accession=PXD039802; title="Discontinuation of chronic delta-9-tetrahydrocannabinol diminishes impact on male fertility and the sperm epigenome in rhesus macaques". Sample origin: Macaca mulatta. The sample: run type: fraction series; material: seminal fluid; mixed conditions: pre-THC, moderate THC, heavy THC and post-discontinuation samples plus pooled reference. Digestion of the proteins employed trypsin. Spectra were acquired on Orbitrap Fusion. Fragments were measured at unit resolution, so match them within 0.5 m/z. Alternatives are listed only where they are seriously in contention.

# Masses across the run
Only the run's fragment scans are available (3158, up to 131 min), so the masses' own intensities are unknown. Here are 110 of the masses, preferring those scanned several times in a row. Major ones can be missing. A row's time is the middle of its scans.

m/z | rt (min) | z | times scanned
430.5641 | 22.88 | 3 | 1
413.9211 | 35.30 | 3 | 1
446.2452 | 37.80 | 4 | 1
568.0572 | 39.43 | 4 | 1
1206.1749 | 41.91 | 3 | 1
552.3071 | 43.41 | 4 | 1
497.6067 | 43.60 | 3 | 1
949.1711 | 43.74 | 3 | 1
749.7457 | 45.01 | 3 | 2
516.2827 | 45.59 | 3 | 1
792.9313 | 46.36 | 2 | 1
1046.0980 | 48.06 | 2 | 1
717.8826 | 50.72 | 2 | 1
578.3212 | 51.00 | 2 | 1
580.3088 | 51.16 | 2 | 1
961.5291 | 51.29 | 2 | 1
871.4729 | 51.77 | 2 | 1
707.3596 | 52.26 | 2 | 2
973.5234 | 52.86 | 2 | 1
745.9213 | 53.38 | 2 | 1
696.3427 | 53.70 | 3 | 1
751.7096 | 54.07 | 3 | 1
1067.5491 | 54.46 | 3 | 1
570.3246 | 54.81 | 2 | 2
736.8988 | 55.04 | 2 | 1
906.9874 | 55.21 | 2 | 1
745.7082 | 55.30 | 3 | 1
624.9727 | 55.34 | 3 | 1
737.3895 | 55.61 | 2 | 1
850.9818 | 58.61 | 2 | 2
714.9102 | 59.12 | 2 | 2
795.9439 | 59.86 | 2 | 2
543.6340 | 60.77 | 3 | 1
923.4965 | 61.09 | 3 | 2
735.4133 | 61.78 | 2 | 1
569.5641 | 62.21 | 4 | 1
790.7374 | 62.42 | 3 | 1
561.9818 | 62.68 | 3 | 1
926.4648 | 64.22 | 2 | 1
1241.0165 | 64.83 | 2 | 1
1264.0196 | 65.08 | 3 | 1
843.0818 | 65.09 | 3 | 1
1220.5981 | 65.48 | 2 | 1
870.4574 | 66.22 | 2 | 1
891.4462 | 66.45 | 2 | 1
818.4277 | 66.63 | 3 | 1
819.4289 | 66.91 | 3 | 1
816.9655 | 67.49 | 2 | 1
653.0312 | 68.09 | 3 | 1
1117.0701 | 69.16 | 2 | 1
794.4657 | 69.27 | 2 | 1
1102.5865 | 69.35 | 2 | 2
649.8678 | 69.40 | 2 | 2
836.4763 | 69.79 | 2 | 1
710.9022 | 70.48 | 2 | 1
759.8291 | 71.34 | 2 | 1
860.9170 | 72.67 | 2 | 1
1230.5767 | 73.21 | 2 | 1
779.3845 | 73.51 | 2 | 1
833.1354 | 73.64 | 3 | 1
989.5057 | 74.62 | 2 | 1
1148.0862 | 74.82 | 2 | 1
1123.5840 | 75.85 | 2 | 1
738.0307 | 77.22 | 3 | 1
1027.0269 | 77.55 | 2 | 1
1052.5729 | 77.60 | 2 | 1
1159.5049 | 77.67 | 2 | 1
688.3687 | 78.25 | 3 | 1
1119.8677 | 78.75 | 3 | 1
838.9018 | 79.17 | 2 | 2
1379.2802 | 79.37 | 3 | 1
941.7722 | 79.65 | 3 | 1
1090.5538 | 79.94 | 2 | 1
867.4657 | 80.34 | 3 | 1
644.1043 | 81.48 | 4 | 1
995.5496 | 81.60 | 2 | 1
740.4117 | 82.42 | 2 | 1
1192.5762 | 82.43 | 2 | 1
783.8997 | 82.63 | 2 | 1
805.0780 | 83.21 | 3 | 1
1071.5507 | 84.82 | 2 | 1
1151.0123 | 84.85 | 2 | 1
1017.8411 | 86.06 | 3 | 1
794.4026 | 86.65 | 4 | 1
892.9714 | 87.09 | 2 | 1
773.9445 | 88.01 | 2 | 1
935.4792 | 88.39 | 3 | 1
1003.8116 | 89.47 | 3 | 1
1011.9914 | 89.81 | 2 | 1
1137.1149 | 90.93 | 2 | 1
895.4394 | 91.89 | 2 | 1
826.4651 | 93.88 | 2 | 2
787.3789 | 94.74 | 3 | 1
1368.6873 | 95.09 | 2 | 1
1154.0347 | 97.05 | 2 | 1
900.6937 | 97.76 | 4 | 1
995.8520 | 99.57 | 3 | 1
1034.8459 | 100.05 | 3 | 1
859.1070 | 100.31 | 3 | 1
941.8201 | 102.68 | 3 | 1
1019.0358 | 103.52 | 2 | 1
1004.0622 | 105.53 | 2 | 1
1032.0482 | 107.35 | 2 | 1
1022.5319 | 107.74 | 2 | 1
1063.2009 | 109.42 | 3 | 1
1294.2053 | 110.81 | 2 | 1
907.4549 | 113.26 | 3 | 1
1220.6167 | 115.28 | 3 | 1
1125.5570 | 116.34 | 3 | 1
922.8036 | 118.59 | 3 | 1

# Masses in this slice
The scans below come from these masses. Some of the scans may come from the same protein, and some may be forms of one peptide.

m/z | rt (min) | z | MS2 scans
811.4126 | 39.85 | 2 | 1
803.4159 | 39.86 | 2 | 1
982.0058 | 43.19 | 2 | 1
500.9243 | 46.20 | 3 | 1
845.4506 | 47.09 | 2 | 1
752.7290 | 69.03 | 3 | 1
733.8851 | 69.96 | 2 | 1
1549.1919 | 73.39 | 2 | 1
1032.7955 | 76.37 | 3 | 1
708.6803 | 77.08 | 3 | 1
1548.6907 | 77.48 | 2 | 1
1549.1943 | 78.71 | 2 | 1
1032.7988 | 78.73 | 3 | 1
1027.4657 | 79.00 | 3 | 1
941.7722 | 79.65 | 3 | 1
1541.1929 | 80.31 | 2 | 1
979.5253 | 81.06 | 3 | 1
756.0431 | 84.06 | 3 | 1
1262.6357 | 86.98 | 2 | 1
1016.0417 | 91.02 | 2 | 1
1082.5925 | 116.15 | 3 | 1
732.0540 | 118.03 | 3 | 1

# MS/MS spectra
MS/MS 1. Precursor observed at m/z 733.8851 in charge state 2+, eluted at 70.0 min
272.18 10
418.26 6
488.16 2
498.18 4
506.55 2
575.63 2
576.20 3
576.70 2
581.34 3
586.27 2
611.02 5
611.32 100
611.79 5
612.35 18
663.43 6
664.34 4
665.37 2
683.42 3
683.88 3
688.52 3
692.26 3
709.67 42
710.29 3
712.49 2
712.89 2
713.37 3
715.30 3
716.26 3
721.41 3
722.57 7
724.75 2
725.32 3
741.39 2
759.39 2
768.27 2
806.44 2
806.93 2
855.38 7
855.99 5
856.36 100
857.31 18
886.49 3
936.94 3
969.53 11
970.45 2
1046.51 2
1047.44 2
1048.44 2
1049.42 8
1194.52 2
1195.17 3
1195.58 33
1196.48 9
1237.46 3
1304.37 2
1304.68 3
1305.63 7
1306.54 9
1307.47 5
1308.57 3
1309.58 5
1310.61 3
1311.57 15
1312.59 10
Ions assigned: no assignments
Peptide: no peptide assigned

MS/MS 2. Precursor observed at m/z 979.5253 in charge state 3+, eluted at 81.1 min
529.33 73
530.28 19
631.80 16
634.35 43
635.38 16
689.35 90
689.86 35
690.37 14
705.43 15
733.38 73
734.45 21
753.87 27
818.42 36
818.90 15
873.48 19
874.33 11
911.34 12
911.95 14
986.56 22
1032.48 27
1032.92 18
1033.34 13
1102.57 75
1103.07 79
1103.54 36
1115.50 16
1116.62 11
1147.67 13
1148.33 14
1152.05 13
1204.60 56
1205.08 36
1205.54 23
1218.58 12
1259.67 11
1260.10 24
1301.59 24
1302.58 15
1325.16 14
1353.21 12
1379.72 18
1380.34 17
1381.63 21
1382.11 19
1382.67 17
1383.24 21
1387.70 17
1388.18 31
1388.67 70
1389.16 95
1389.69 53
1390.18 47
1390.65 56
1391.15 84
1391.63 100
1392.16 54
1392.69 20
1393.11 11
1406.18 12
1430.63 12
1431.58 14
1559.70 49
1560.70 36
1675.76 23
Ions assigned: 529.33 -> y4, 873.48 -> y7 +TQD, 986.56 -> y8 +L, 1115.50 -> y9 +E, 1301.59 -> y10 +W, 1430.63 -> y11 +E, 1559.70 -> y12 +E, 1103.07 -> y15 2+ +PK[TMTpro]D, 1152.05 -> y16 2+ +V, 634.35 -> b3 +[TMTpro]-NSQ, 733.38 -> b4 +V, 631.80 -> b6 2+ +PK[TMTpro], 689.35 -> b7 2+ +D, 753.87 -> b8 2+ +E, 818.42 -> b9 2+ +E, 911.95 -> b10 2+ +W, 1032.48 -> b12 2+ +EL, 1204.60 -> b15 2+ +TQD, 1325.16 -> b17 2+ +QL, 1381.63 -> b18 2+ +I, 705.43 -> a4, 1259.67 -> y18 2+ or b16-H2O 2+, 530.28 -> y4 M+1, 635.38 -> b3 M+1, 734.45 -> b4 M+1, 874.33 -> y7 M+1, 1116.62 -> y9 M+1, 1302.58 -> y10 M+1, 1560.70 -> y12 M+1
Peptide: [TMTpro]-NSQVPK[TMTpro]DEEWELTQDQLIR, very strong, 99%

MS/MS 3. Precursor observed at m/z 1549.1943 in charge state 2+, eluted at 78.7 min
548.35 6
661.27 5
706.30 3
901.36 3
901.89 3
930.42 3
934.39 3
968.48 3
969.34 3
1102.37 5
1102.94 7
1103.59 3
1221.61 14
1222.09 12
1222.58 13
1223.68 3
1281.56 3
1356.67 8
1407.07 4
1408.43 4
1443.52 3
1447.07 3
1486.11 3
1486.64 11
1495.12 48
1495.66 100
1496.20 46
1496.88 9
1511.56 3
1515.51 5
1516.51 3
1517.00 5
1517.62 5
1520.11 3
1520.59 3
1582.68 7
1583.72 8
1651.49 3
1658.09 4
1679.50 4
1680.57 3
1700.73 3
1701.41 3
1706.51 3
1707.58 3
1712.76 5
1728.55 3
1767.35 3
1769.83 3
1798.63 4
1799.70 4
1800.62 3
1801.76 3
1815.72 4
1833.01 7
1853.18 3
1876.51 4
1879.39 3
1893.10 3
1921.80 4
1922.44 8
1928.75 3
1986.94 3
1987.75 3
Ions assigned: 548.35 -> y2 +PK[TMTpro], 968.48 -> y5 +EMC[Carbamidomethyl], 1356.67 -> y9, 1582.68 -> y11 +PE, 1928.75 -> y14 +EGC[Carbamidomethyl], 661.27 -> b3 +[TMTpro]-C[Carbamidomethyl]PV, 934.39 -> b5 +C[Carbamidomethyl]L, 1281.56 -> y8-H2O, 1486.64 -> a10, 1712.76 -> a12
Peptide: [TMTpro]-C[Carbamidomethyl]PVC[Carbamidomethyl]LSM[Oxidation]EGC[Carbamidomethyl]PEGTTEEMC[Carbamidomethyl]PK[TMTpro] picked at isotope +1, strong, 90%

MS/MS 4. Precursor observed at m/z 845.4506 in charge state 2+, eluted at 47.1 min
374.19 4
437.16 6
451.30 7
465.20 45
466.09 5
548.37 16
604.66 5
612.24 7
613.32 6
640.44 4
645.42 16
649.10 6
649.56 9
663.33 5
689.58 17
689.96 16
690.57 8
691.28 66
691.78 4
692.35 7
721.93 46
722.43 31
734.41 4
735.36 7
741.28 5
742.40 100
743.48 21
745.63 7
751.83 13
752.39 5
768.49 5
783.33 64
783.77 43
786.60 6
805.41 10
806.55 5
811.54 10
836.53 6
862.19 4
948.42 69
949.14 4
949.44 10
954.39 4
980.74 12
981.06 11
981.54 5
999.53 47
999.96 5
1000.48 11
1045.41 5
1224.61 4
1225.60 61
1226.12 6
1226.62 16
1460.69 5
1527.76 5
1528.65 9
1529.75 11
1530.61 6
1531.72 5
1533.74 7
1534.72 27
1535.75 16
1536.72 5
Ions assigned: 451.30 -> y1 +K[TMTpro], 548.37 -> y2 +P, 645.42 -> y3 +P, 742.40 -> y4 +P, 999.53 -> y6 +PC[Carbamidomethyl], 1225.60 -> y8 +PE, 465.20 -> b1 +[TMTpro]-C[Carbamidomethyl], 691.28 -> b3 +PE, 948.42 -> b5 +PC[Carbamidomethyl], 1045.41 -> b6 +P, 437.16 -> a1, 663.33 -> a3, 836.53 -> precursor-H2O 2+, 466.09 -> b1 M+1, 743.48 -> y4 M+1
Peptide: [TMTpro]-C[Carbamidomethyl]PEPC[Carbamidomethyl]PPPK[TMTpro], very strong, 99%

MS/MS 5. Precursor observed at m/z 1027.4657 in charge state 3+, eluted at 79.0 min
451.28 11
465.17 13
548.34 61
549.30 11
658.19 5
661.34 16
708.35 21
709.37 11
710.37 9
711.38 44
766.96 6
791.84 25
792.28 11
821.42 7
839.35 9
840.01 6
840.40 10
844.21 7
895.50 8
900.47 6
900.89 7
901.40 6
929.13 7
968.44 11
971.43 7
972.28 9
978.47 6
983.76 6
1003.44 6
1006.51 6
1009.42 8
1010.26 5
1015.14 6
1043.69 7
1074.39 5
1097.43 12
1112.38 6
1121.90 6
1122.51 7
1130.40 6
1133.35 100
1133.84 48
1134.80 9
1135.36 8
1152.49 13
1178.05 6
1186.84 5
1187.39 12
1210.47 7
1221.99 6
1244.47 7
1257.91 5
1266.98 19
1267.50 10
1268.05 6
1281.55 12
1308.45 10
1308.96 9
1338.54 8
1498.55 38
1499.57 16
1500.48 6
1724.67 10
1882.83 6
Ions assigned: 451.28 -> y1 +K[TMTpro], 548.34 -> y2 +P, 708.35 -> y3 +C[Carbamidomethyl], 839.35 -> y4 +M, 968.44 -> y5 +E, 1097.43 -> y6 +E, 791.84 -> y11 2+, 900.89 -> y13 2+ +GC[Carbamidomethyl], 1074.39 -> y16 2+ +SME, 1130.40 -> y17 2+ +L, 1210.47 -> y18 2+ +C[Carbamidomethyl], 1308.45 -> y20 2+ +PV, 465.17 -> b1 +[TMTpro]-C[Carbamidomethyl], 661.34 -> b3 +PV, 1152.49 -> b7, 1281.55 -> b8 +E, 1338.54 -> b9 +G, 1498.55 -> b10 +C[Carbamidomethyl], 1724.67 -> b12 +PE, 1882.83 -> b14 +GT, 1187.39 -> b18 2+, 1266.98 -> b19 2+ +C[Carbamidomethyl], 1003.44 -> b6-H2O, 1112.38 -> b17-H2O 2+, 1178.05 -> b18-H2O 2+, 1257.91 -> b19-H2O 2+, 549.30 -> y2 M+1, 709.37 -> y3 M+1, 1499.57 -> b10 M+1
Peptide: [TMTpro]-C[Carbamidomethyl]PVC[Carbamidomethyl]LSMEGC[Carbamidomethyl]PEGTTEEMC[Carbamidomethyl]PK[TMTpro], very strong, 99%

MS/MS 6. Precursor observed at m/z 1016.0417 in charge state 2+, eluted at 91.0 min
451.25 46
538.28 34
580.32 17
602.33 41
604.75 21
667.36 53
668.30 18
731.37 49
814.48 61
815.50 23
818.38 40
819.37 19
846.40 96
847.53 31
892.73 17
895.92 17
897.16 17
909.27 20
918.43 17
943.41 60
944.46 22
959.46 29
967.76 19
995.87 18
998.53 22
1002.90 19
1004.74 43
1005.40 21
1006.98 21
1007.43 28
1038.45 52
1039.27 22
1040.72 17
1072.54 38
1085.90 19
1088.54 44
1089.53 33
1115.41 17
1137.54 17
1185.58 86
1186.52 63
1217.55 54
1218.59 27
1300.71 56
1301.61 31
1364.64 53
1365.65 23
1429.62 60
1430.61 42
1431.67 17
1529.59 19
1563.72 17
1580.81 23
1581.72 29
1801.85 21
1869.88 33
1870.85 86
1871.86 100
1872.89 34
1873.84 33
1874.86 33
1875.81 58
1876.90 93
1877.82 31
Ions assigned: 451.25 -> y1 +K[TMTpro], 580.32 -> y2 +E, 667.36 -> y3 +S, 814.48 -> y4 +F, 943.41 -> y5 +E, 1072.54 -> y6 +E, 1185.58 -> y7 +L, 1300.71 -> y8 +D, 1429.62 -> y9 +E, 602.33 -> b3 +[TMTpro]-PTV, 731.37 -> b4 +E, 846.40 -> b5 +D, 959.46 -> b6 +L, 1088.54 -> b7 +E, 1217.55 -> b8 +E, 1364.64 -> b9 +F, 1580.81 -> b11 +SE, 818.38 -> a5, 1006.98 -> precursor-H2O 2+, 668.30 -> y3 M+1, 847.53 -> b5 M+1, 944.46 -> y5 M+1, 1089.53 -> b7 M+1, 1186.52 -> y7 M+1, 1218.59 -> b8 M+1, 1301.61 -> y8 M+1, 1365.65 -> b9 M+1, 1430.61 -> y9 M+1
Peptide: [TMTpro]-PTVEDLEEFSEK[TMTpro], very strong, 99%

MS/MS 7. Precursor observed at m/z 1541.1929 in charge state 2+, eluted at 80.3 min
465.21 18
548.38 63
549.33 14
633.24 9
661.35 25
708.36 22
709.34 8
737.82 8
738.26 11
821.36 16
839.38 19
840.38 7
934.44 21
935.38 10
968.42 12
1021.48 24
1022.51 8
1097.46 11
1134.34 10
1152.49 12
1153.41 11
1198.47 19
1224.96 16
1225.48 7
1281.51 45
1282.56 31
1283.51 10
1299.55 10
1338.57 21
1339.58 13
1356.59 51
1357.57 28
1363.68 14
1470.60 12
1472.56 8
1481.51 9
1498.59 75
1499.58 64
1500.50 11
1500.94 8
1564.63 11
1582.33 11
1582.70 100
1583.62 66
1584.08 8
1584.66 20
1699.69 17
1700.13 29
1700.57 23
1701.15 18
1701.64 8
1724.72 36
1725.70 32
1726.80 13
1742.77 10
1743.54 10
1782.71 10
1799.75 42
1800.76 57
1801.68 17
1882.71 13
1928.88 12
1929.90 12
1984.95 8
Ions assigned: 548.38 -> y2 +PK[TMTpro], 708.36 -> y3 +C[Carbamidomethyl], 839.38 -> y4 +M, 968.42 -> y5 +E, 1097.46 -> y6 +E, 1198.47 -> y7 +T, 1299.55 -> y8 +T, 1356.59 -> y9 +G, 1582.70 -> y11 +PE, 1742.77 -> y12 +C[Carbamidomethyl], 1799.75 -> y13 +G, 1928.88 -> y14 +E, 465.21 -> b1 +[TMTpro]-C[Carbamidomethyl], 661.35 -> b3 +PV, 821.36 -> b4 +C[Carbamidomethyl], 934.44 -> b5 +L, 1021.48 -> b6 +S, 1152.49 -> b7 +M, 1281.51 -> b8 +E, 1338.57 -> b9 +G, 1498.59 -> b10 +C[Carbamidomethyl], 1724.72 -> b12 +PE, 1882.71 -> b14 +GT, 1564.63 -> y11-H2O, 1782.71 -> y13-NH3, 633.24 -> a3, 1470.60 -> a10, 549.33 -> y2 M+1, 709.34 -> y3 M+1, 840.38 -> y4 M+1, 935.38 -> b5 M+1, 1022.51 -> b6 M+1, 1153.41 -> b7 M+1, 1282.56 -> b8 M+1, 1357.57 -> y9 M+1, 1499.58 -> b10 M+1, 1583.62 -> y11 M+1, 1725.70 -> b12 M+1, 1800.76 -> y13 M+1, 1929.90 -> y14 M+1
Peptide: [TMTpro]-C[Carbamidomethyl]PVC[Carbamidomethyl]LSMEGC[Carbamidomethyl]PEGTTEEMC[Carbamidomethyl]PK[TMTpro] picked at isotope +1, very strong, 99%

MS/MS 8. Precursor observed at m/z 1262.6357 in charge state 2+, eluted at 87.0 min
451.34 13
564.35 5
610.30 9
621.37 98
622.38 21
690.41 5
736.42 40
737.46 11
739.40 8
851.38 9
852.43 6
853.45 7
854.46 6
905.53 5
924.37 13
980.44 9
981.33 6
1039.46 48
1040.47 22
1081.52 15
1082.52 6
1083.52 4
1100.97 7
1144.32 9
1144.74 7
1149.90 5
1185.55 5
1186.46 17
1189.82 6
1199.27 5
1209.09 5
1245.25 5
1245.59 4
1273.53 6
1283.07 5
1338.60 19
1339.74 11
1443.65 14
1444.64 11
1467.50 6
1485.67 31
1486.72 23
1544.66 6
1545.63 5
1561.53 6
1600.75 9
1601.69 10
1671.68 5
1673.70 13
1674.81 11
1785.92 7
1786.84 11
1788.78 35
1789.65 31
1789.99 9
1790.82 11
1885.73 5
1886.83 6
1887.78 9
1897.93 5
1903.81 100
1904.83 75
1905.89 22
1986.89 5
Ions assigned: 451.34 -> y1 +K[TMTpro], 564.35 -> y2 +L, 621.37 -> y3 +G, 736.42 -> y4 +N[Deamidated], 851.38 -> y5 +D, 980.44 -> y6 +E, 1081.52 -> y7 +T, 1338.60 -> y10 +SGL, 1485.67 -> y11 +F, 1600.75 -> y12 +D, 1671.68 -> y13 +A, 1785.92 -> y14 +N, 610.30 -> b3 +[TMTpro]-AYA, 739.40 -> b4 +E, 853.45 -> b5 +N, 924.37 -> b6 +A, 1039.46 -> b7 +D, 1186.46 -> b8 +F, 1273.53 -> b9 +S, 1443.65 -> b11 +GL, 1544.66 -> b12 +T, 1673.70 -> b13 +E, 1788.78 -> b14 +D, 1903.81 -> b15 +N[Deamidated], 1897.93 -> y15-NH3, 1885.73 -> b15-H2O, 1245.59 -> a9, 622.38 -> y3 M+1, 737.46 -> y4 M+1, 852.43 -> y5 M+1, 981.33 -> y6 M+1, 1040.47 -> b7 M+1, 1082.52 -> y7 M+1, 1339.74 -> y10 M+1, 1444.64 -> b11 M+1, 1486.72 -> y11 M+1, 1545.63 -> b12 M+1, 1601.69 -> y12 M+1, 1674.81 -> b13 M+1, 1789.65 -> b14 M+1, 1904.83 -> b15 M+1
Peptide: [TMTpro]-AYAENADFSGLTEDN[Deamidated]GLK[TMTpro], very strong, 98%

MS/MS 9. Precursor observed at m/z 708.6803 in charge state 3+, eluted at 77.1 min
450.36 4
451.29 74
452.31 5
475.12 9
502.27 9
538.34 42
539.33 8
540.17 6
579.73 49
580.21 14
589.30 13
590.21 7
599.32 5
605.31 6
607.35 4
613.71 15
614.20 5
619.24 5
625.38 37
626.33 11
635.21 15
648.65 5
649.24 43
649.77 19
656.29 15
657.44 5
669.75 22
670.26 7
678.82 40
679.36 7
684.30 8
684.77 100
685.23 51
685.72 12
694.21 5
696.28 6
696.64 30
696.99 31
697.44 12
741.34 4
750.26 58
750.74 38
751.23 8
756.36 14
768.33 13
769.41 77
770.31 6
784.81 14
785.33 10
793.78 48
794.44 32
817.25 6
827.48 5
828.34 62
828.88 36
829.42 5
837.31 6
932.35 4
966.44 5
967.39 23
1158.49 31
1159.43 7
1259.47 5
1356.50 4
Ions assigned: 451.29 -> y1 +K[TMTpro], 538.34 -> y2 +S, 625.38 -> y3 +S, 756.36 -> y4 +M, 827.48 -> y5 +A, 1158.49 -> y8 +MEA, 579.73 -> y8 2+, 619.24 -> b3 +[TMTpro]-EGQ, 966.44 -> b6 +MES, 613.71 -> b8 2+ +ME, 649.24 -> b9 2+ +A, 684.77 -> b10 2+ +A, 750.74 -> b11 2+ +M, 793.78 -> b12 2+ +S, 607.35 -> y3-H2O, 741.34 -> b11-H2O 2+, 784.81 -> b12-H2O 2+, 828.34 -> b13-H2O 2+, 452.31 -> y1 M+1, 539.33 -> y2 M+1, 626.33 -> y3 M+1, 1159.43 -> y8 M+1
Peptide: [TMTpro]-EGQMESMEAAMSSK[TMTpro], very strong, 99%

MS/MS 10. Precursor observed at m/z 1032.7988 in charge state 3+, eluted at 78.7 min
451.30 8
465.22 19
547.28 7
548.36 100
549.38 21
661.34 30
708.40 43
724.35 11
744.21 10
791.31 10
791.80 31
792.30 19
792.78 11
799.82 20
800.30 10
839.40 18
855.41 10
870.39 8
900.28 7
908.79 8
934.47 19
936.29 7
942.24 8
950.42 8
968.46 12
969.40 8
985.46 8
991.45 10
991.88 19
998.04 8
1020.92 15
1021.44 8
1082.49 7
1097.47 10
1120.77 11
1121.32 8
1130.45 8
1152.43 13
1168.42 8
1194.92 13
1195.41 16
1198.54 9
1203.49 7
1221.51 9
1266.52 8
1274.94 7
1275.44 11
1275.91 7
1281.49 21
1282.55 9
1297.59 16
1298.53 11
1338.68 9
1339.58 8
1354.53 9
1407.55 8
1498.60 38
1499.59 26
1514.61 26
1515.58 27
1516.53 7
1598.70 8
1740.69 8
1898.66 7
Against scan 5, the neutral mass is about 16.00 Da heavier. Recurring here: that scan's b3, y1, y2, y3, y4, y5, y6 and y11 2+. Moved by the same mass: scan 5's b7 to 1168.42, b8 to 1297.59, b9 to 1354.53, b10 to 1514.61, b12 to 1740.69.
Ions assigned: 451.30 -> y1 +K[TMTpro], 548.36 -> y2 +P, 708.40 -> y3 +C[Carbamidomethyl], 839.40 -> y4 +M, 968.46 -> y5 +E, 1097.47 -> y6 +E, 1198.54 -> y7 +T, 791.80 -> y11 2+, 900.28 -> y13 2+ +GC[Carbamidomethyl], 465.22 -> b1 +[TMTpro]-C[Carbamidomethyl], 661.34 -> b3 +PV, 934.47 -> b5 +C[Carbamidomethyl]L, 1021.44 -> b6 +S, 1168.42 -> b7 +M[Oxidation], 1297.59 -> b8 +E, 1354.53 -> b9 +G, 1514.61 -> b10 +C[Carbamidomethyl], 1740.69 -> b12 +PE, 1898.66 -> b14 +GT, 1195.41 -> b18 2+, 1275.44 -> b19 2+ +C[Carbamidomethyl], 1338.68 -> y9-H2O, 991.45 -> b15-H2O 2+, 549.38 -> y2 M+1, 969.40 -> y5 M+1, 1298.53 -> b8 M+1, 1515.58 -> b10 M+1
Peptide: [TMTpro]-C[Carbamidomethyl]PVC[Carbamidomethyl]LSM[Oxidation]EGC[Carbamidomethyl]PEGTTEEMC[Carbamidomethyl]PK[TMTpro], very strong, 99%

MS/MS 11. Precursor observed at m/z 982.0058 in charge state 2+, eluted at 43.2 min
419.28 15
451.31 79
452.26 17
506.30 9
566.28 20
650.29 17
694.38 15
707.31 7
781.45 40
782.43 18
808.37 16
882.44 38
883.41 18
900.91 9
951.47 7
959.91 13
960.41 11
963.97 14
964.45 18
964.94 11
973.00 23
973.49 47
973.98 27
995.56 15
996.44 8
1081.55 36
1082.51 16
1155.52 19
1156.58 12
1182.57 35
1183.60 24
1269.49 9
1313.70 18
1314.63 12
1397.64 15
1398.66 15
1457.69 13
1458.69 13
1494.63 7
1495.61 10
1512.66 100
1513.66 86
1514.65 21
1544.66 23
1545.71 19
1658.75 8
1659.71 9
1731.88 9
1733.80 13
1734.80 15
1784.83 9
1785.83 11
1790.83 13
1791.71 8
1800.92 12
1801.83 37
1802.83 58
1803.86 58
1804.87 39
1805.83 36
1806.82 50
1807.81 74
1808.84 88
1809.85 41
Ions assigned: 451.31 -> y1 +K[TMTpro], 566.28 -> y2 +D, 694.38 -> y3 +Q, 781.45 -> y4 +S, 882.44 -> y5 +T, 995.56 -> y6 +L, 1155.52 -> y7 +C[Carbamidomethyl], 1313.70 -> y9 +GT, 1457.69 -> y11 +GS, 1544.66 -> y12 +S, 419.28 -> b1 +[TMTpro]-N, 506.30 -> b2 +S, 650.29 -> b4 +GS, 707.31 -> b5 +G, 808.37 -> b6 +T, 1081.55 -> b8 +C[Carbamidomethyl]L, 1182.57 -> b9 +T, 1269.49 -> b10 +S, 1397.64 -> b11 +Q, 1512.66 -> b12 +D, 951.47 -> b7-NH3, 1494.63 -> b12-H2O, 1495.61 -> b12-NH3, 973.00 -> precursor-H2O 2+, 452.26 -> y1 M+1, 782.43 -> y4 M+1, 883.41 -> y5 M+1, 996.44 -> y6 M+1, 1082.51 -> b8 M+1, 1156.58 -> y7 M+1, 1183.60 -> b9 M+1, 1314.63 -> y9 M+1, 1398.66 -> b11 M+1, 1458.69 -> y11 M+1, 1513.66 -> b12 M+1, 1545.71 -> y12 M+1
Peptide: [TMTpro]-NSGSGTC[Carbamidomethyl]LTSQDK[TMTpro], very strong, 99%

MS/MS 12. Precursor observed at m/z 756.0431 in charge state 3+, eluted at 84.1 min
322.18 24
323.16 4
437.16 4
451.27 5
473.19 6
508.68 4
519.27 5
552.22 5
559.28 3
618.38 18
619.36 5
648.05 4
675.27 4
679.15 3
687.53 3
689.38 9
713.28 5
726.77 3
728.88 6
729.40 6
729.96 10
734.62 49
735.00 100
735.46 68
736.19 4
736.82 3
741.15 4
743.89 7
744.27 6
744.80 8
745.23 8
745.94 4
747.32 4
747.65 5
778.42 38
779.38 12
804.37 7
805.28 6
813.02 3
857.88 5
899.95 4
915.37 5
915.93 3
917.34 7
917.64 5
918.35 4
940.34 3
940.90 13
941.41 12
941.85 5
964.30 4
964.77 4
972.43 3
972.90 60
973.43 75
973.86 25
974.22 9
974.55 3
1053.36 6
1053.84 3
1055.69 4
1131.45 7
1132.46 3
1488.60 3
Ions assigned: 322.18 -> y2 +FR, 437.16 -> y3 +D, 552.22 -> y4 +D, 689.38 -> y5 +H, 804.37 -> y6 +D, 917.34 -> y7 +I, 508.68 -> y8 2+ +V, 1131.45 -> y9 +D, 1488.60 -> y12 +PM[Oxidation]I, 745.23 -> y12 2+, 519.27 -> b2 +[TMTpro]-TI, 618.38 -> b3 +V, 778.42 -> b4 +C[Carbamidomethyl], 857.88 -> b12 2+, 915.37 -> b13 2+ +D, 973.43 -> b14 2+ +D, 619.36 -> b3 M+1, 779.38 -> b4 M+1, 1132.46 -> y9 M+1
Peptide: [TMTpro]-TIVC[Carbamidomethyl]PM[Oxidation]IDVIDHDDFR, very strong, 99%

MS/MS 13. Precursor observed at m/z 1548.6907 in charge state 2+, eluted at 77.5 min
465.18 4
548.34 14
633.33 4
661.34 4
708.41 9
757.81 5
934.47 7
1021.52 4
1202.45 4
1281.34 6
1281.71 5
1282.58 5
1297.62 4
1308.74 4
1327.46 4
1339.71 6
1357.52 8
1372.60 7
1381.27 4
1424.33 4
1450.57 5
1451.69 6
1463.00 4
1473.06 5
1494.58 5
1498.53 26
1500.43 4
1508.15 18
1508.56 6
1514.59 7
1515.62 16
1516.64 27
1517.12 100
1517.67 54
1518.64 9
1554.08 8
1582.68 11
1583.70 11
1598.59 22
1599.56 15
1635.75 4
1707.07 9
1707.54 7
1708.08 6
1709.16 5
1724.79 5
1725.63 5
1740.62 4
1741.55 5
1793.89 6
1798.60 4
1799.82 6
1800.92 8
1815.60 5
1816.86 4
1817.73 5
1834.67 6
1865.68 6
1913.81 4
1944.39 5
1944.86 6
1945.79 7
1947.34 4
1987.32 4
The same neutral mass as scan 10, in a different charge state. A modification may sit on another residue here, which would move the fragments between the two sites. Shared peaks include scan 10's b1, b3, b5, b6, y2 and y3.
Ions assigned: 548.34 -> y2 +PK[TMTpro], 708.41 -> y3 +C[Carbamidomethyl], 1372.60 -> y9, 1598.59 -> y11 +PE, 1815.60 -> y13 +GC[Carbamidomethyl], 1944.86 -> y14 +E, 465.18 -> b1 +[TMTpro]-C[Carbamidomethyl], 661.34 -> b3 +PV, 934.47 -> b5 +C[Carbamidomethyl]L, 1021.52 -> b6 +S, 1498.53 -> b10, 1724.79 -> b12 +PE, 1297.62 -> y8-H2O, 1740.62 -> y12-H2O, 633.33 -> a3, 1599.56 -> y11 M+1, 1725.63 -> b12 M+1, 1741.55 -> y12-H2O M+1, 1945.79 -> y14 M+1
Peptide: [TMTpro]-C[Carbamidomethyl]PVC[Carbamidomethyl]LSMEGC[Carbamidomethyl]PEGTTEEM[Oxidation]C[Carbamidomethyl]PK[TMTpro], very strong, 98%

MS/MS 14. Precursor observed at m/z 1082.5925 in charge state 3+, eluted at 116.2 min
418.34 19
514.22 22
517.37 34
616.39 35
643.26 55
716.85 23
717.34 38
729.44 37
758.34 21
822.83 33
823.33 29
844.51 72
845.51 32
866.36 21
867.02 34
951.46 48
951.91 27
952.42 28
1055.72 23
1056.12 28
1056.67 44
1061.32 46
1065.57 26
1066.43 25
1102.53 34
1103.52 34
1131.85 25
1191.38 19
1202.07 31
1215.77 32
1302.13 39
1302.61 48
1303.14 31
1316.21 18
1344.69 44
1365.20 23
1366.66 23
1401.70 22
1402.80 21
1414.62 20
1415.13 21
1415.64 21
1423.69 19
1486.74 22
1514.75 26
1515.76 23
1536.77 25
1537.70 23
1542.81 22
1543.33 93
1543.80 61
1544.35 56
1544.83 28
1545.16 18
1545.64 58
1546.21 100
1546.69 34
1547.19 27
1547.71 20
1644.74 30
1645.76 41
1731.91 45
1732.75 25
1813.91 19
Ions assigned: 514.22 -> y4, 643.26 -> y5 +E, 758.34 -> y6 +D, 716.85 -> y9 2+ +ELK[TMTpro], 1644.74 -> y11 +PD, 822.83 -> y11 2+, 1731.91 -> y12 +S, 866.36 -> y12 2+, 951.46 -> y14 2+ +GI, 1202.07 -> y18 2+, 1365.20 -> y21 2+ +VLD, 418.34 -> b1 +[TMTpro]-L, 517.37 -> b2 +V, 616.39 -> b3 +V, 729.44 -> b4 +L, 844.51 -> b5 +D, 1102.53 -> b7 +EE, 1215.77 -> b8 +L, 1344.69 -> b9 +E, 1401.70 -> b10 +G, 1514.75 -> b11 +I, 1813.91 -> b14 +SPD, 1302.61 -> b18 2+, 1366.66 -> b19 2+ +E, 1423.69 -> b20 2+ +L, 1536.77 -> b22 2+ +PE, 1415.64 -> y9-NH3, 845.51 -> b5 M+1, 1402.80 -> b10 M+1, 1515.76 -> b11 M+1, 1732.75 -> y12 M+1
Peptide: [TMTpro]-LVVLDEELEGISPDELK[TMTpro]DELPER, very strong, 99%

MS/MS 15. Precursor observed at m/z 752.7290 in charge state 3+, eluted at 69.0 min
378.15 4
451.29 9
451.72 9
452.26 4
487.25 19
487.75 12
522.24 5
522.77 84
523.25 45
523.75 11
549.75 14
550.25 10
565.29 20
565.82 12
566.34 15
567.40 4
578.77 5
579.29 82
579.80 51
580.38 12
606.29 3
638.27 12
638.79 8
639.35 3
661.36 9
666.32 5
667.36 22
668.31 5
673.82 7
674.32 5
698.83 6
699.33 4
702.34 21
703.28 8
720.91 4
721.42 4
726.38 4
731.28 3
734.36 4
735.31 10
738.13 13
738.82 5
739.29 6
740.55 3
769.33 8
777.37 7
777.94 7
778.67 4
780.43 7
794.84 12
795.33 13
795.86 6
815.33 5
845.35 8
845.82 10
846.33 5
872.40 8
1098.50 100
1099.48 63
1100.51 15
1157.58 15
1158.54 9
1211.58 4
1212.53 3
Ions assigned: 451.29 -> y1 +K[TMTpro], 667.36 -> y3 +TD, 780.43 -> y4 +I, 661.36 -> b3 +[TMTpro]-QDL, 872.40 -> b5 +PN, 638.79 -> b9 2+, 674.32 -> b10 2+ +A, 738.82 -> b11 2+ +E, 795.33 -> b12 2+ +I, 668.31 -> y3 M+1
Peptide: [TMTpro]-QDLPNAM[Oxidation]N[Deamidated]AAEITDK[TMTpro], weak, 40%; else [TMTpro]-QDLPNAM[Oxidation]NAAEITDK[TMTpro] picked at isotope +1, very weak, 10%; else [TMTpro]-QDLPN[Deamidated]AM[Oxidation]NAAEITDK[TMTpro], very weak, 5%

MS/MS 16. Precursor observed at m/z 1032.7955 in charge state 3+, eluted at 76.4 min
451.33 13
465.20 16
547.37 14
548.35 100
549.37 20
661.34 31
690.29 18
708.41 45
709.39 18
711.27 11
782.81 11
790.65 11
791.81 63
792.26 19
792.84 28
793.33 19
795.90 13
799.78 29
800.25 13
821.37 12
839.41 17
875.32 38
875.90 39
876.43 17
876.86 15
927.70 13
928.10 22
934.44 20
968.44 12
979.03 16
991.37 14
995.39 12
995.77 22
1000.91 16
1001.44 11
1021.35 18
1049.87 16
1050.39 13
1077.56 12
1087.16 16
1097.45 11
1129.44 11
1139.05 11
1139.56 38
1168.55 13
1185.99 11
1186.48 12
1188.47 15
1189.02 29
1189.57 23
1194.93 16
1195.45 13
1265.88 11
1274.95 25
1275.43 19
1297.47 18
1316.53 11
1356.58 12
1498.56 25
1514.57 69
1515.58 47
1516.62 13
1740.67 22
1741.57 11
The same neutral mass as scan 13, in a different charge state. A modification may sit on another residue here, which would move the fragments between the two sites. The peaks in common include scan 13's b1, b3, b5, b6, y2 and y3.
Ions assigned: 451.33 -> y1 +K[TMTpro], 548.35 -> y2 +P, 708.41 -> y3 +C[Carbamidomethyl], 839.41 -> y4 +M, 968.44 -> y5 +E, 1097.45 -> y6 +E, 1356.58 -> y9 +GTT, 791.81 -> y11 2+ +PE, 1316.53 -> y20 2+, 465.20 -> b1 +[TMTpro]-C[Carbamidomethyl], 661.34 -> b3 +PV, 821.37 -> b4 +C[Carbamidomethyl], 934.44 -> b5 +L, 1021.35 -> b6 +S, 1168.55 -> b7 +M[Oxidation], 1297.47 -> b8 +E, 1514.57 -> b10 +GC[Carbamidomethyl], 1740.67 -> b12 +PE, 1000.91 -> b15 2+ +GTT, 1194.93 -> b18 2+ +EEM, 1274.95 -> b19 2+ +C[Carbamidomethyl], 782.81 -> y11-H2O 2+, 991.37 -> b15-H2O 2+, 1185.99 -> b18-H2O 2+, 793.33 -> a4, 1129.44 -> b17 2+ or y17-H2O 2+, 549.37 -> y2 M+1, 709.39 -> y3 M+1, 1515.58 -> b10 M+1, 1741.57 -> b12 M+1
Peptide: [TMTpro]-C[Carbamidomethyl]PVC[Carbamidomethyl]LSM[Oxidation]EGC[Carbamidomethyl]PEGTTEEMC[Carbamidomethyl]PK[TMTpro], very strong, 99%

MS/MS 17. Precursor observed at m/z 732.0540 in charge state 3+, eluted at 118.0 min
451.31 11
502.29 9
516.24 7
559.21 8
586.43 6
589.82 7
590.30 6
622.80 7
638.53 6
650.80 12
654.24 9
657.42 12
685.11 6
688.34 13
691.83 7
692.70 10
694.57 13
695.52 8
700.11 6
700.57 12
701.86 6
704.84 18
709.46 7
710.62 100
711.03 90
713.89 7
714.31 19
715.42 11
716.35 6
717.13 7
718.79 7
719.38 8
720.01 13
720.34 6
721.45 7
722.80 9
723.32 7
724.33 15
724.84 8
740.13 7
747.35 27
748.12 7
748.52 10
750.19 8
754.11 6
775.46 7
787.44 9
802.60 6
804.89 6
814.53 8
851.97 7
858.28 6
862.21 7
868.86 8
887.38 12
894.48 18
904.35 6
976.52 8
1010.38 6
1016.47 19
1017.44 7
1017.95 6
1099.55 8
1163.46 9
Ions assigned: 586.43 -> y5, 657.42 -> y6 +A, 887.38 -> y8 +TE, 1016.47 -> y9 +E, 1163.46 -> y10 +M[Oxidation], 650.80 -> y11 2+ +H, 724.33 -> y12 2+ +F, 559.21 -> y14 3+ +VE, 747.35 -> b4, 894.48 -> b5 +F, 516.24 -> b6 2+ +H, 589.82 -> b7 2+ +M[Oxidation], 654.24 -> b8 2+ +E, 704.84 -> b9 2+ +T, 804.89 -> b11 2+ +EA, 868.86 -> b12 2+ +Q, 904.35 -> b13 2+ +A, 1010.38 -> b15 2+ +IV, 590.30 -> a3, 719.38 -> a4, 1017.44 -> y9 M+1
Peptide: [TMTpro]-TIVEFHM[Oxidation]ETEAQAIVR, very strong, 99%

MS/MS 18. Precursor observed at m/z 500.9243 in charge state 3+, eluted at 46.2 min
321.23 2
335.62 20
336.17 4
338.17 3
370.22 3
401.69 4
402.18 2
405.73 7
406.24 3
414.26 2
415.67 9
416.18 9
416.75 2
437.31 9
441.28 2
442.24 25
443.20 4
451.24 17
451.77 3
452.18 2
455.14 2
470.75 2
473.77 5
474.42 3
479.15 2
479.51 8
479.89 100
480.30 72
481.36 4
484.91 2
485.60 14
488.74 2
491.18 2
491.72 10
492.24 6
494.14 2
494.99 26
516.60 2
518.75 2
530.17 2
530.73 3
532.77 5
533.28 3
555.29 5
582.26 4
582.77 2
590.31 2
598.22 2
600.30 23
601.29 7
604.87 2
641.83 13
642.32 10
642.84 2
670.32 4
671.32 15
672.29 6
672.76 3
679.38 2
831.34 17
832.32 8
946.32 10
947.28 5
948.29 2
Ions assigned: 338.17 -> y2 +YR, 437.31 -> y3 +V, 600.30 -> y4 +Y, 671.32 -> y5 +A, 831.34 -> y6 +C[Carbamidomethyl], 946.32 -> y7 +D, 473.77 -> y7 2+, 530.17 -> y8 2+ +I, 442.24 -> b1 +[TMTpro]-H, 555.29 -> b2 +I, 670.32 -> b3 +D, 335.62 -> b3 2+, 415.67 -> b4 2+ +C[Carbamidomethyl], 451.24 -> b5 2+ +A, 532.77 -> b6 2+ +Y, 642.32 -> a3, 494.99 -> precursor-H2O 3+, 443.20 -> b1 M+1, 601.29 -> y4 M+1, 672.29 -> y5 M+1, 832.32 -> y6 M+1, 947.28 -> y7 M+1
Peptide: [TMTpro]-HIDC[Carbamidomethyl]AYVYR, very strong, 99%

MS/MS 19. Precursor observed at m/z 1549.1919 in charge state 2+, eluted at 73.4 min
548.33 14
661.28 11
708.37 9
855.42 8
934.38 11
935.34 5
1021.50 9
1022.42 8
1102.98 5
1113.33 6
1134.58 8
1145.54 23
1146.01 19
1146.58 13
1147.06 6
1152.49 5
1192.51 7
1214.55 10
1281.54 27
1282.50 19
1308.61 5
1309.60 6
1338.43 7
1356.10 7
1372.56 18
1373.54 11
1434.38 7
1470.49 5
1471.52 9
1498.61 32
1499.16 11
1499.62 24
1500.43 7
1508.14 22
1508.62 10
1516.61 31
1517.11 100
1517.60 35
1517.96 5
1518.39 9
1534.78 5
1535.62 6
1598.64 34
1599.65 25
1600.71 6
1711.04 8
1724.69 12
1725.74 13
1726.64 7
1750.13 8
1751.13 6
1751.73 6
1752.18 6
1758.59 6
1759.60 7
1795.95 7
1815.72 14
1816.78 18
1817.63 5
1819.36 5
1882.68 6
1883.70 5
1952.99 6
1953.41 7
Ions assigned: 548.33 -> y2 +PK[TMTpro], 708.37 -> y3 +C[Carbamidomethyl], 855.42 -> y4 +M[Oxidation], 1113.33 -> y6 +EE, 1214.55 -> y7 +T, 1372.56 -> y9 +GT, 1598.64 -> y11 +PE, 1758.59 -> y12 +C[Carbamidomethyl], 1815.72 -> y13 +G, 661.28 -> b3 +[TMTpro]-C[Carbamidomethyl]PV, 934.38 -> b5 +C[Carbamidomethyl]L, 1021.50 -> b6 +S, 1152.49 -> b7 +M, 1281.54 -> b8 +E, 1338.43 -> b9 +G, 1498.61 -> b10 +C[Carbamidomethyl], 1724.69 -> b12 +PE, 1882.68 -> b14 +GT, 1134.58 -> b7-H2O, 935.34 -> b5 M+1, 1282.50 -> b8 M+1, 1373.54 -> y9 M+1, 1599.65 -> y11 M+1, 1725.74 -> b12 M+1, 1759.60 -> y12 M+1, 1816.78 -> y13 M+1, 1883.70 -> b14 M+1
Peptide: [TMTpro]-C[Carbamidomethyl]PVC[Carbamidomethyl]LSMEGC[Carbamidomethyl]PEGTTEEM[Oxidation]C[Carbamidomethyl]PK[TMTpro] picked at isotope +1, very strong, 99%

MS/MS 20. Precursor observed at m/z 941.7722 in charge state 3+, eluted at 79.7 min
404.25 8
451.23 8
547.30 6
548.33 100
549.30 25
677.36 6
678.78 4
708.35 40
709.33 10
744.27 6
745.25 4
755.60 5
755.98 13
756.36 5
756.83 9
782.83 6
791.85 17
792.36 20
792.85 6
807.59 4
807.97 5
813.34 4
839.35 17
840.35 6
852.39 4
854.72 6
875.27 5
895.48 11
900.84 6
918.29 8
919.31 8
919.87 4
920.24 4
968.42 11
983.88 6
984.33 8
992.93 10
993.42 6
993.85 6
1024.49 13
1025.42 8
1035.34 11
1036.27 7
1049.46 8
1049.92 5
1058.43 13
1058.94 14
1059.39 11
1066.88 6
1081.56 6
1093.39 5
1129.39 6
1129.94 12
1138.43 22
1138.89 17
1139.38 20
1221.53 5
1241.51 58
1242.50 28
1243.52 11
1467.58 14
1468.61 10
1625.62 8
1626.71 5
Against scan 5, the neutral mass is about 257.08 Da lighter. Shared peaks include scan 5's y1, y2, y3, y4, y5 and y13 2+. Moved by the same mass: scan 5's b3 to 404.25 (b1 here), b7 to 895.48 (b5 here), b8 to 1024.49 (b6 here), b9 to 1081.56 (b7 here), b10 to 1241.51 (b8 here).
Ions assigned: 451.23 -> y1 +K[TMTpro], 548.33 -> y2 +P, 708.35 -> y3 +C[Carbamidomethyl], 839.35 -> y4 +M, 968.42 -> y5 +E, 678.78 -> y9 2+, 792.36 -> y11 2+ +PE, 900.84 -> y13 2+ +GC[Carbamidomethyl], 404.25 -> b1 +[TMTpro]-V, 677.36 -> b3 +C[Carbamidomethyl]L, 895.48 -> b5 +SM, 1024.49 -> b6 +E, 1081.56 -> b7 +G, 1241.51 -> b8 +C[Carbamidomethyl], 1467.58 -> b10 +PE, 1625.62 -> b12 +GT, 813.34 -> b12 2+, 992.93 -> b15 2+ +TEE, 1058.94 -> b16 2+ +M, 1138.43 -> b17 2+ +C[Carbamidomethyl], 782.83 -> y11-H2O 2+, 983.88 -> b15-H2O 2+, 1049.46 -> b16-H2O 2+, 1129.39 -> b17-H2O 2+, 549.30 -> y2 M+1, 709.33 -> y3 M+1, 840.35 -> y4 M+1, 1025.42 -> b6 M+1, 1242.50 -> b8 M+1, 1468.61 -> b10 M+1, 1626.71 -> b12 M+1
Peptide: [TMTpro]-VC[Carbamidomethyl]LSMEGC[Carbamidomethyl]PEGTTEEMC[Carbamidomethyl]PK[TMTpro], very strong, 99%

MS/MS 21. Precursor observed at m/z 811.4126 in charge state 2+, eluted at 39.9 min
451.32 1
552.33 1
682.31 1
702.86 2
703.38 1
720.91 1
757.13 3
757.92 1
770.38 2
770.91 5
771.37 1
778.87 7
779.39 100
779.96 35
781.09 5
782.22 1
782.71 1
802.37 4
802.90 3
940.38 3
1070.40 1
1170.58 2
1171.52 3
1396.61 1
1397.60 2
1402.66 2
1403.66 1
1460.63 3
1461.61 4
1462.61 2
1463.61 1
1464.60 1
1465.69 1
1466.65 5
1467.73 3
Ions assigned: 451.32 -> y1 +K[TMTpro], 552.33 -> y2 +T, 940.38 -> y5 +NC[Carbamidomethyl]N, 1170.58 -> y7 +TE, 682.31 -> b3 +[TMTpro]-M[Oxidation]TE, 1171.52 -> b7, 779.39 -> b4-NH3, 802.37 -> precursor-H2O 2+
Peptide: [TMTpro]-M[Oxidation]TENC[Carbamidomethyl]NTK[TMTpro], very strong, 98%

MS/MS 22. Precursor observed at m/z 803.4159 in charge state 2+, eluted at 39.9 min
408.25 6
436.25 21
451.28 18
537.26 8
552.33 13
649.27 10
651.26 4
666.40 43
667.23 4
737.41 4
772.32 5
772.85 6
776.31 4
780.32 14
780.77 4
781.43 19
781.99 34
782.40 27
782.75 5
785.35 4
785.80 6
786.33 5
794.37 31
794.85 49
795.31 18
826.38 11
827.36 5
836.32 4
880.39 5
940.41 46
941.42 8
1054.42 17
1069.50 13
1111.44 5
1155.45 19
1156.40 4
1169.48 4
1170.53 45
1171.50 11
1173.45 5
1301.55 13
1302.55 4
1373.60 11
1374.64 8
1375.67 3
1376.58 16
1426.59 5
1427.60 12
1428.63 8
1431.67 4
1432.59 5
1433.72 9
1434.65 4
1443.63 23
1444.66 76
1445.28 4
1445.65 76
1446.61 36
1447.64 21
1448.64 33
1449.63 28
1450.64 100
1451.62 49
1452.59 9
Compared with scan 21, the neutral mass is about 15.99 Da lighter. The peaks in common include that scan's y1, y2, y5 and y7. Shifted by that mass: that scan's b7 to 1155.45.
Ions assigned: 451.28 -> y1 +K[TMTpro], 552.33 -> y2 +T, 666.40 -> y3 +N, 826.38 -> y4 +C[Carbamidomethyl], 940.41 -> y5 +N, 1069.50 -> y6 +E, 1170.53 -> y7 +T, 436.25 -> b1 +[TMTpro]-M, 537.26 -> b2 +T, 780.32 -> b4 +EN, 1054.42 -> b6 +C[Carbamidomethyl]N, 1155.45 -> b7 +T, 408.25 -> a1, 649.27 -> y3-NH3 or b3-NH3, 794.85 -> precursor-H2O 2+, 667.23 -> y3 M+1, 827.36 -> y4 M+1, 941.42 -> y5 M+1, 1156.40 -> b7 M+1, 1171.50 -> y7 M+1
Peptide: [TMTpro]-MTENC[Carbamidomethyl]NTK[TMTpro], very strong, 99%

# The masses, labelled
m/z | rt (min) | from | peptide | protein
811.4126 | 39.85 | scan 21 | [TMTpro]-M[Oxidation]TENC[Carbamidomethyl]NTK[TMTpro] | CD177
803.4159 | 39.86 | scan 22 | [TMTpro]-MTENC[Carbamidomethyl]NTK[TMTpro] | CD177
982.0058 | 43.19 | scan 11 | [TMTpro]-NSGSGTC[Carbamidomethyl]LTSQDK[TMTpro] | GALNT6
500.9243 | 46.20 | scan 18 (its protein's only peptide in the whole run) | [TMTpro]-HIDC[Carbamidomethyl]AYVYR | Aldo-keto reductase family 1 member B10 (A0A1D5Q9E4) (rests on one peptide)
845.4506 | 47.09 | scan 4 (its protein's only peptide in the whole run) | [TMTpro]-C[Carbamidomethyl]PEPC[Carbamidomethyl]PPPK[TMTpro] | Uncharacterized protein (F6V4J2) (rests on one peptide)
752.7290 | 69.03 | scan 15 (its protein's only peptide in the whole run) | [TMTpro]-QDLPNAM[Oxidation]N[Deamidated]AAEITDK[TMTpro] (only a guess) | ARF3, if the peptide is right (rests on one peptide)
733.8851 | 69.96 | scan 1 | unassigned | -
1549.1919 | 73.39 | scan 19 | [TMTpro]-C[Carbamidomethyl]PVC[Carbamidomethyl]LSMEGC[Carbamidomethyl]PEGTTEEM[Oxidation]C[Carbamidomethyl]PK[TMTpro] picked at isotope +1 | CD177
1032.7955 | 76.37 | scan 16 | [TMTpro]-C[Carbamidomethyl]PVC[Carbamidomethyl]LSM[Oxidation]EGC[Carbamidomethyl]PEGTTEEMC[Carbamidomethyl]PK[TMTpro] | CD177
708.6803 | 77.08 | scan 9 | [TMTpro]-EGQMESMEAAMSSK[TMTpro] | SERPINA7
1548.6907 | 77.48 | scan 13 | [TMTpro]-C[Carbamidomethyl]PVC[Carbamidomethyl]LSMEGC[Carbamidomethyl]PEGTTEEM[Oxidation]C[Carbamidomethyl]PK[TMTpro] | CD177
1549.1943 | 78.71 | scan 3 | [TMTpro]-C[Carbamidomethyl]PVC[Carbamidomethyl]LSM[Oxidation]EGC[Carbamidomethyl]PEGTTEEMC[Carbamidomethyl]PK[TMTpro] picked at isotope +1 | CD177
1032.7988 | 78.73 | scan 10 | [TMTpro]-C[Carbamidomethyl]PVC[Carbamidomethyl]LSM[Oxidation]EGC[Carbamidomethyl]PEGTTEEMC[Carbamidomethyl]PK[TMTpro] | CD177
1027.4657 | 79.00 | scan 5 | [TMTpro]-C[Carbamidomethyl]PVC[Carbamidomethyl]LSMEGC[Carbamidomethyl]PEGTTEEMC[Carbamidomethyl]PK[TMTpro] | CD177
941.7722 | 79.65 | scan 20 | [TMTpro]-VC[Carbamidomethyl]LSMEGC[Carbamidomethyl]PEGTTEEMC[Carbamidomethyl]PK[TMTpro] | CD177
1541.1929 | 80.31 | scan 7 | [TMTpro]-C[Carbamidomethyl]PVC[Carbamidomethyl]LSMEGC[Carbamidomethyl]PEGTTEEMC[Carbamidomethyl]PK[TMTpro] picked at isotope +1 | CD177
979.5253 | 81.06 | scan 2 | [TMTpro]-NSQVPK[TMTpro]DEEWELTQDQLIR | GALNT6
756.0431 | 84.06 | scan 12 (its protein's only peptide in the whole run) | [TMTpro]-TIVC[Carbamidomethyl]PM[Oxidation]IDVIDHDDFR | GALNT10 (rests on one peptide)
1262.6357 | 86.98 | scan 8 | [TMTpro]-AYAENADFSGLTEDN[Deamidated]GLK[TMTpro] | SERPINA7
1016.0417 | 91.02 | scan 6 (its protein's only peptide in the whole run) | [TMTpro]-PTVEDLEEFSEK[TMTpro] | Hyaluronidase (A0A8J8Y560) (rests on one peptide)
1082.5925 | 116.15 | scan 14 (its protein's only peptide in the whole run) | [TMTpro]-LVVLDEELEGISPDELK[TMTpro]DELPER | GMFB (rests on one peptide)
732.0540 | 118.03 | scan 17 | [TMTpro]-TIVEFHM[Oxidation]ETEAQAIVR | BPIFB1

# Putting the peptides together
- Scans 2 and 11: 2 peptides of Polypeptide N-acetylgalactosaminyltransferase (GALNT6, F7FDF4). These scans cover residues 572-603 of its 622 residues.
- Scans 3, 5, 7, 10, 13, 16, 19, 20, 21 and 22: 3 peptides of CD177 molecule (CD177, F7H098). These scans cover residues 157-177 and 223-230 of its 424 residues.
- Scans 8 and 9: 2 peptides of Alpha-1-antitrypsin (SERPINA7, F7DIN9). These scans cover residues 274-287 and 328-345 of its 415 residues.